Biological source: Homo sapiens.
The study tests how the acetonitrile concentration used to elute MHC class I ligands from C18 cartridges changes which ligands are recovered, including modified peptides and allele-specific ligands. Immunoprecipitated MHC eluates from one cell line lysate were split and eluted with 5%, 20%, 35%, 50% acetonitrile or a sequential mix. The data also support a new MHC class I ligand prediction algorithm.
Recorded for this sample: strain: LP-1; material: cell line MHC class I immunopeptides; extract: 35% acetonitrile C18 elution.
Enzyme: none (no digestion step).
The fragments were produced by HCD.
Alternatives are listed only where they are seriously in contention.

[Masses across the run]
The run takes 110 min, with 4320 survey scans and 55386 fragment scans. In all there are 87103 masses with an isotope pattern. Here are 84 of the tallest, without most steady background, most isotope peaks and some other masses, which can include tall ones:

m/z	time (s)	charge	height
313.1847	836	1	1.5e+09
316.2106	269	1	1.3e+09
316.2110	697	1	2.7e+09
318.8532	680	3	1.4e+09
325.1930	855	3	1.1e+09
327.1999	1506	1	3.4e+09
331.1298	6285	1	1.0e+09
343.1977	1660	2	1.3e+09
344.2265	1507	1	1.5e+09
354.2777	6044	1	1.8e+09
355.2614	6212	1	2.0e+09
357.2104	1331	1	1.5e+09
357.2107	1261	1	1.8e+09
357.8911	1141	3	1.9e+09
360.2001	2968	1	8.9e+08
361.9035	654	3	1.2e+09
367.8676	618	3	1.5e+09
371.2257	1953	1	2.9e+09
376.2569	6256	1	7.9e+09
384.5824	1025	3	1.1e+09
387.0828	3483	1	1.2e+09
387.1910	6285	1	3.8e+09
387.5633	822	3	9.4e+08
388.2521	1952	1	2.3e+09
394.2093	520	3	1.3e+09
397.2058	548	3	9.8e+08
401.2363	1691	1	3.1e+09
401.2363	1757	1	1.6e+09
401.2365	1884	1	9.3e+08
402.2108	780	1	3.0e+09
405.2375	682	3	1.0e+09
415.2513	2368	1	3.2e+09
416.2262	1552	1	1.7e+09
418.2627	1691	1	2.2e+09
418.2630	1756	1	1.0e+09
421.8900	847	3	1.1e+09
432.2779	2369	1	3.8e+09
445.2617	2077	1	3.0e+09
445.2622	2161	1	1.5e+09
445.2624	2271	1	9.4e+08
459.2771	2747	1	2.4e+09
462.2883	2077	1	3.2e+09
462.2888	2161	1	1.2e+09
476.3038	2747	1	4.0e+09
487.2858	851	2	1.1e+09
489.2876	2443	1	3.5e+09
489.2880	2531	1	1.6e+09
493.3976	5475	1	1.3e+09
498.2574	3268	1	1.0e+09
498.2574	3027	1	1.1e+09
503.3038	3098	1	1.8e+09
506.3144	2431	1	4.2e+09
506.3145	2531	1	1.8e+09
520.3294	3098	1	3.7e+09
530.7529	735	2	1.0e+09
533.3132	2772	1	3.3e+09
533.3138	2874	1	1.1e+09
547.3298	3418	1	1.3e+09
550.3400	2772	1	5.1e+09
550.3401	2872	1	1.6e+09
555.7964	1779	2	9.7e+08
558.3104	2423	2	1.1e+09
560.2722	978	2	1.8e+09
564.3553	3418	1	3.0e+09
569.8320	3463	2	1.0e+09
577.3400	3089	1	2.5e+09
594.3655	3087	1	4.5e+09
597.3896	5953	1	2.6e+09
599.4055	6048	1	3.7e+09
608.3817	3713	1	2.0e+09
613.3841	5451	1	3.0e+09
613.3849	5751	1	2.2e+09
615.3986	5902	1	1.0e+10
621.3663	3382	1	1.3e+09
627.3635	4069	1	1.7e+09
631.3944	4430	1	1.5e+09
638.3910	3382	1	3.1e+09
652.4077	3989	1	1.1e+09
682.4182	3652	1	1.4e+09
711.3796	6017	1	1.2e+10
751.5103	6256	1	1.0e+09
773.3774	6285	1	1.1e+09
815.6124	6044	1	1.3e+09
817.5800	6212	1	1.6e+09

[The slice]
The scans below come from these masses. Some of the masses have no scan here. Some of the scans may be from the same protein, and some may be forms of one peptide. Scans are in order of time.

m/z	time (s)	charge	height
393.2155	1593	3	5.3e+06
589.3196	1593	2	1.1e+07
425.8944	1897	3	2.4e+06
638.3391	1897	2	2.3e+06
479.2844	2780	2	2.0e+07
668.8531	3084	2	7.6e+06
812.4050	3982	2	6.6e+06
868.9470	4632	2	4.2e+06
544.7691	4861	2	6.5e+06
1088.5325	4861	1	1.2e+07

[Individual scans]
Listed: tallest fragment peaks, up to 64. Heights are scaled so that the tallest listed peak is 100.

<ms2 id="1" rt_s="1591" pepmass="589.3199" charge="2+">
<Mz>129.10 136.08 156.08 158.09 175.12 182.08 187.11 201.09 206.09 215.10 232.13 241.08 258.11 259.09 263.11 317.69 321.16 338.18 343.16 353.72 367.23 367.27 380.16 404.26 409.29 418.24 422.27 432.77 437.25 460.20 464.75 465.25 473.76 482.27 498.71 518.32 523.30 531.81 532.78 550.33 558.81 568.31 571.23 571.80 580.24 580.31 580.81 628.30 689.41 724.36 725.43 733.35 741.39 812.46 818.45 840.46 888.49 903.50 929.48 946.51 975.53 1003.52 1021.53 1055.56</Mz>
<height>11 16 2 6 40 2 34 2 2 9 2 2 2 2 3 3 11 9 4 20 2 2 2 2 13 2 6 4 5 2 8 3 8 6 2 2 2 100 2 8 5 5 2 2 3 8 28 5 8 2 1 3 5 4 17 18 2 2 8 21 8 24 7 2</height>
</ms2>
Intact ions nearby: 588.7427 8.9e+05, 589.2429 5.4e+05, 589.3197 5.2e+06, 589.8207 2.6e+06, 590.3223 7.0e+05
Annotation:
  175.12 y1 +R
  338.18 y2 +Y
  437.25 y3 +V
  550.33 y4 +L
  353.72 y5++ +R
  418.24 y6++ +E
  482.27 y7++ +Q
  531.81 y8++ +V
  215.10 b2 +DV
  343.16 b3 +Q
  628.30 b5 +ER
  741.39 b6 +L
  840.46 b7 +V
  1003.52 b8 +Y
  158.09 y1-NH3
  321.16 y2-NH3
  689.41 y5-NH3
  818.45 y6-NH3
  946.51 y7-NH3
  473.76 y7-NH3++
  523.30 y8-NH3++
  724.36 b6-NH3
  187.11 a2
  812.46 a7
  975.53 a8
  580.31 prec-H2O++
  580.81 prec-NH3++
  258.11 internal QE
  136.08 imm. Y
Best hit: DVQERLVYR
Match confidence: 99%
Close rivals: none found
From: Conserved oligomeric Golgi complex subunit 3 (COG3, Q96JB2)

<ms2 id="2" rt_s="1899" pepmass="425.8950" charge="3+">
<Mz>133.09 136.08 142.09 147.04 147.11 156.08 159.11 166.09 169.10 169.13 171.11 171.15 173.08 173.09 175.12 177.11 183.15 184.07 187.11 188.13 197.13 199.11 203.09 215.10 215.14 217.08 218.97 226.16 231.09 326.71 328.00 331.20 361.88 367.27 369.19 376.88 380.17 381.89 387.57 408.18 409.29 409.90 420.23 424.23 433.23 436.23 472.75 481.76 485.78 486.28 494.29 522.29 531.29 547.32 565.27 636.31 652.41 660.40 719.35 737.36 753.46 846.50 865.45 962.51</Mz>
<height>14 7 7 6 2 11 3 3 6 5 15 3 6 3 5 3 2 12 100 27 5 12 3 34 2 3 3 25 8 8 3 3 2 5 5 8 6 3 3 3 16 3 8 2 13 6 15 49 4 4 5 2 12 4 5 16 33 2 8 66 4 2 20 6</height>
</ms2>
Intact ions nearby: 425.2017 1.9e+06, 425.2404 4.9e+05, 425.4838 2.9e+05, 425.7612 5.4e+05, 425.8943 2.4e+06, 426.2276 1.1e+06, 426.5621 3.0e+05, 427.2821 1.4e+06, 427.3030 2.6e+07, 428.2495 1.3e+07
Annotation:
  175.12 y1 +R
  436.23 y3 +NF
  565.27 y4 +E
  636.31 y5 +A
  737.36 y6 +T
  865.45 y7 +K
  433.23 y7++
  962.51 y8 +P
  481.76 y8++
  531.29 y9++ +V
  215.10 b2 +DV
  719.35 y6-H2O
  424.23 y7-H2O++
  472.75 y8-H2O++
  187.11 a2
  169.13 internal VP-CO
  173.09 internal TA
  197.13 internal VP
  226.16 internal PK
Best hit: DVVPKTAENFR
Match confidence: 99%
Close rivals: none found
From: Peptidyl-prolyl cis-trans isomerase H (PPIH, O43447) (or a close relative)

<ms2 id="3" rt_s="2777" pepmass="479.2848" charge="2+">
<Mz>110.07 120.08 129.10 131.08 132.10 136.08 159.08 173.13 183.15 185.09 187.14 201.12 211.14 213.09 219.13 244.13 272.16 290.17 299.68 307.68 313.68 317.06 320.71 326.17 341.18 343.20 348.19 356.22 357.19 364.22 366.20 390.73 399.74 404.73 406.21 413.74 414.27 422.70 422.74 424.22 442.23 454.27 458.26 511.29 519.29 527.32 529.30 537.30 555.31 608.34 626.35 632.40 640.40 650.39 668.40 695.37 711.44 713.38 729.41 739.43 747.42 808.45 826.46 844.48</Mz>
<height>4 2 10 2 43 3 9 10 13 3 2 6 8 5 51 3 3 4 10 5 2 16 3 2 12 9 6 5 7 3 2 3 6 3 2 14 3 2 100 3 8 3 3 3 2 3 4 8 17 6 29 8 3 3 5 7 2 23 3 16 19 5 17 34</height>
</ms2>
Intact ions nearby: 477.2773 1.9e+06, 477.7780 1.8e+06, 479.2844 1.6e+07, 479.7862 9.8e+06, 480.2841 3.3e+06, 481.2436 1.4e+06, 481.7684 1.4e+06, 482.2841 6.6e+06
Annotation:
  132.10 y1 +L
  219.13 y2 +S
  290.17 y3 +A
  632.40 y6 +KTI
  747.42 y7 +D
  844.48 y8 +P
  422.74 y8++
  211.14 b2 +LP
  326.17 b3 +D
  454.27 b4 +K
  555.31 b5 +T
  668.40 b6 +I
  739.43 b7 +A
  826.46 b8 +S
  413.74 b8++
  201.12 y2-H2O
  272.16 y3-H2O
  729.41 y7-H2O
  537.30 b5-H2O
  650.39 b6-H2O
  808.45 b8-H2O
  404.73 b8-H2O++
  183.15 a2
  527.32 a5
  640.40 a6
  711.44 a7
  131.08 internal AS-CO
  159.08 internal AS
  185.09 internal PD-CO
  213.09 internal PD
  244.13 internal DK
  341.18 internal PDK
  414.27 internal KTIA
  442.23 internal PDKT
  458.26 internal DKTI
  626.35 internal PDKTIA
Best hit: LPDKTIASL
Match confidence: 99%
Close rivals: none found
From: REST corepressor 3 (RCOR3, Q9P2K3)

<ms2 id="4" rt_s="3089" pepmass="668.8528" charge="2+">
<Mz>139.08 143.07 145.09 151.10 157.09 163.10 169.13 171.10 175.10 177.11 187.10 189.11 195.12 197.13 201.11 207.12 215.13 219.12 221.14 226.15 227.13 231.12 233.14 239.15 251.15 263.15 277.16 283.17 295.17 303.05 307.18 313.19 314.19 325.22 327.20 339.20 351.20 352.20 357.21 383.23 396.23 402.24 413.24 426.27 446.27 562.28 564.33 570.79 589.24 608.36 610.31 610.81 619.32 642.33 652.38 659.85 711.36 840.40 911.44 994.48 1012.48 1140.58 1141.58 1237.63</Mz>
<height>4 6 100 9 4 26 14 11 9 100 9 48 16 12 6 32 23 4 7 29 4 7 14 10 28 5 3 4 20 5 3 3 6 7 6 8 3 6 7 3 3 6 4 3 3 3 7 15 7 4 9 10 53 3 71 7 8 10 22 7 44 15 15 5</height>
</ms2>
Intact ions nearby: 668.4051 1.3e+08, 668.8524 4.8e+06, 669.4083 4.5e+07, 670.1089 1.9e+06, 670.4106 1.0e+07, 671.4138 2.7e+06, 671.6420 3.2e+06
Annotation:
  711.36 y5
  840.40 y6 +E
  911.44 y7 +A
  1012.48 y8 +T
  1140.58 y9 +K
  570.79 y9++
  1237.63 y10 +P
  619.32 y10++
  197.13 b2 +VP
  325.22 b3 +K
  426.27 b4 +T
  994.48 y8-H2O
  562.28 y9-NH3++
  610.31 y10-H2O++
  610.81 y10-NH3++
  169.13 a2
  659.85 prec-H2O++
  327.20 internal PKT
  1141.58 y9 isotope
Best hit: VPKTAENFRQF
Match confidence: 99%
Close rivals: none found
From: Peptidyl-prolyl cis-trans isomerase H (PPIH, O43447)

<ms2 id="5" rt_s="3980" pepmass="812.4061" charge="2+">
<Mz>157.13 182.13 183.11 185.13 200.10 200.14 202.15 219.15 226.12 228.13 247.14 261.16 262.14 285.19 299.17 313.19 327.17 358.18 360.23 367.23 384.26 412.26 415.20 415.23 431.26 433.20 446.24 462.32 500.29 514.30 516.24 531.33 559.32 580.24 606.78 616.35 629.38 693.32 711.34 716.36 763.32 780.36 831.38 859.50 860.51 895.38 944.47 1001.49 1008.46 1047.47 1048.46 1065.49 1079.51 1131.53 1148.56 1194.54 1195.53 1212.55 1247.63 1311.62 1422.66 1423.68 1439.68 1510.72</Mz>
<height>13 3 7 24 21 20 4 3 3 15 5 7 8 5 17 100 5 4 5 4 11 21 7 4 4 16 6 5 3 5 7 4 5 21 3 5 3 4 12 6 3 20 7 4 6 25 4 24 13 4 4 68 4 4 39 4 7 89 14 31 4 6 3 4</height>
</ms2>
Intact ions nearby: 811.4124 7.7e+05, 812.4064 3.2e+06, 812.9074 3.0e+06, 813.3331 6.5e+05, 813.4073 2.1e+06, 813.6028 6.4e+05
Annotation:
  262.14 y2 +KD
  433.20 y4 +GN
  580.24 y5 +M[Oxidation]
  693.32 y6 +I
  780.36 y7 +S
  895.38 y8 +D
  1008.46 y9 +L
  1065.49 y10 +G
  1212.55 y11 +F
  606.78 y11++
  1311.62 y12 +V
  1439.68 y13 +Q
  1510.72 y14 +A
  185.13 b2 +IA
  313.19 b3 +Q
  412.26 b4 +V
  559.32 b5 +F
  616.35 b6 +G
  358.18 y3-H2O
  415.20 y4-H2O
  516.24 y5-CH4SO
  716.36 y7-CH4SO
  763.32 y7-NH3
  831.38 y8-CH4SO
  944.47 y9-CH4SO
  1001.49 y10-CH4SO
  1047.47 y10-H2O
  1048.46 y10-NH3
  1148.56 y11-CH4SO
  1194.54 y11-H2O
  1195.53 y11-NH3
  1247.63 y12-CH4SO
  1422.66 y13-NH3
  711.34 y13-H2O++
  157.13 a2
  285.19 a3
  384.26 a4
  531.33 a5
  200.10 internal AQ
  200.14 internal QV-CO
  219.15 internal VF-CO
  228.13 internal QV
  247.14 internal VF
  299.17 internal AQV
  446.24 internal AQVF
Best hit: IAQVFGLDSIM[Oxidation]GNKD
Match confidence: 99%
Close rivals: none found
From: Solute carrier family 2, facilitated glucose transporter member 1 (SLC2A1, P11166)

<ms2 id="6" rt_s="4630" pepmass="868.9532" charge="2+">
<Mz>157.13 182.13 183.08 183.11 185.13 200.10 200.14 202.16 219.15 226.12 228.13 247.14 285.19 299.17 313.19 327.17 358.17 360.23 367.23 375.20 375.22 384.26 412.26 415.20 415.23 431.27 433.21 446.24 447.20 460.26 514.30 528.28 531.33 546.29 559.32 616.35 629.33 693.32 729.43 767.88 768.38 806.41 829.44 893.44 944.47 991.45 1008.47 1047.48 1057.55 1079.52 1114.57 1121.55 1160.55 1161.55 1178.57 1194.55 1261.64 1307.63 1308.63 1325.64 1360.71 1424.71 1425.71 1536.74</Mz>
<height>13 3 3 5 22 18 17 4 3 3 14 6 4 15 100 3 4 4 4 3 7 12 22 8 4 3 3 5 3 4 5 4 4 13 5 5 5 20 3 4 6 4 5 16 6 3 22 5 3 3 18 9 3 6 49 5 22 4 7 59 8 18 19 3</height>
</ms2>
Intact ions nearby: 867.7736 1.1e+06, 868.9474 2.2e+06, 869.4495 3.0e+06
Compared with scan 5, this peptide measures about 113.09 Da heavier. The peaks in common include scan 5's b2, b3, b4, b5 and b6. Moved by the same mass: scan 5's y2 to 375.22 (y3 here), y4 to 546.29 (y5 here), y5 to 693.32 (y6 here), y6 to 806.41 (y7 here), y7 to 893.44 (y8 here).
Annotation:
  375.22 y3 +KDL
  546.29 y5 +GN
  693.32 y6 +M[Oxidation]
  806.41 y7 +I
  893.44 y8 +S
  1008.47 y9 +D
  1121.55 y10 +L
  1178.57 y11 +G
  1325.64 y12 +F
  1424.71 y13 +V
  185.13 b2 +IA
  313.19 b3 +Q
  412.26 b4 +V
  559.32 b5 +F
  616.35 b6 +G
  729.43 b7 +L
  528.28 y5-H2O
  629.33 y6-CH4SO
  829.44 y8-CH4SO
  944.47 y9-CH4SO
  991.45 y9-NH3
  1057.55 y10-CH4SO
  1114.57 y11-CH4SO
  1160.55 y11-H2O
  1161.55 y11-NH3
  1261.64 y12-CH4SO
  1307.63 y12-H2O
  1308.63 y12-NH3
  1360.71 y13-CH4SO
  767.88 y14-H2O++
  157.13 a2
  285.19 a3
  384.26 a4
  531.33 a5
  200.10 internal AQ
  200.14 internal QV-CO
  219.15 internal VF-CO
  228.13 internal QV
  247.14 internal VF
  299.17 internal AQV
  358.17 internal NKD
  375.20 internal QVF
  415.20 internal GNKD
  433.21 internal FGLD
  446.24 internal AQVF
  447.20 internal M[Oxidation]GNK
  768.38 y14-H2O++ isotope
  1425.71 y13 isotope
Best hit: IAQVFGLDSIM[Oxidation]GNKDL
Match confidence: 90%
Close rivals: none found
From: Solute carrier family 2, facilitated glucose transporter member 1 (SLC2A1, P11166)

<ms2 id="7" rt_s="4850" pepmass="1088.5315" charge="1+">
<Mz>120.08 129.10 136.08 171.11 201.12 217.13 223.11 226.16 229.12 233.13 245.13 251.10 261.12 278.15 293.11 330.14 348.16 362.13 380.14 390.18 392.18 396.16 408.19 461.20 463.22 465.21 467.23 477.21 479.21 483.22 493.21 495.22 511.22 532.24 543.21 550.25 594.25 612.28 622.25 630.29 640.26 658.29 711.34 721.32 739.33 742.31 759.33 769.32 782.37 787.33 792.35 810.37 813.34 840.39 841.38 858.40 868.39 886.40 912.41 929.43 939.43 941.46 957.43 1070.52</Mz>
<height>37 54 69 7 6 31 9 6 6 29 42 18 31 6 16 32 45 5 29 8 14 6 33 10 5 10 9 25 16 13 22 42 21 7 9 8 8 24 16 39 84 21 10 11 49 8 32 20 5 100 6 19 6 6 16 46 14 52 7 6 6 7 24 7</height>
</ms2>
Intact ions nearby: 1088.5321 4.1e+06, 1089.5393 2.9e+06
Annotation:
  941.46 y8
  245.13 b2 +FP
  408.19 b3 +Y
  495.22 b4 +S
  658.29 b5 +Y
  787.33 b6 +E
  886.40 b7 +V
  957.43 b8 +A
  477.21 b4-H2O
  769.32 b6-H2O
  868.39 b7-H2O
  939.43 b8-H2O
  217.13 a2
  467.23 a4
  630.29 a5
  759.33 a6
  858.40 a7
  1070.52 prec-H2O
  330.14 internal PYS-H2O
  348.16 internal PYS
  362.13 internal SYE-H2O
  380.14 internal SYE
  392.18 internal YEV
  463.22 internal YEVA
  479.21 internal SYEV
  511.22 internal PYSY
  543.21 internal YSYE
  640.26 internal PYSYE
  739.33 internal PYSYEV
  120.08 imm. F
  136.08 imm. Y
Best hit: FPYSYEVAL
Match confidence: 99%
Close rivals: none found
From: Fibronectin type III domain-containing protein 3B (FNDC3B, Q53EP0)

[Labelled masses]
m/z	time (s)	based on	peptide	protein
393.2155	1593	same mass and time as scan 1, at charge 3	DVQERLVYR	COG3
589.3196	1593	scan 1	DVQERLVYR	COG3
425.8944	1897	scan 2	DVVPKTAENFR	PPIH (or a close relative)
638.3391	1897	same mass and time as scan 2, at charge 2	DVVPKTAENFR	PPIH (or a close relative)
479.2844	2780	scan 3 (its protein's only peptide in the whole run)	LPDKTIASL	RCOR3 (rests on one peptide)
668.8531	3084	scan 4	VPKTAENFRQF	PPIH
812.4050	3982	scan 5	IAQVFGLDSIM[Oxidation]GNKD	SLC2A1
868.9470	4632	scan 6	IAQVFGLDSIM[Oxidation]GNKDL	SLC2A1
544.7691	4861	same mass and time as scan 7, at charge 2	FPYSYEVAL	FNDC3B
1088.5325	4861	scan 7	FPYSYEVAL	FNDC3B

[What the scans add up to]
- Scans 2 and 4: 2 peptides of Peptidyl-prolyl cis-trans isomerase H (PPIH, O43447). These scans cover residues 34-46 of its 177 residues. 1 of the peptides could also come from a close relative.
- Scans 5 and 6: 2 peptides of Solute carrier family 2, facilitated glucose transporter member 1 (SLC2A1, P11166). These scans cover residues 170-185 of its 492 residues.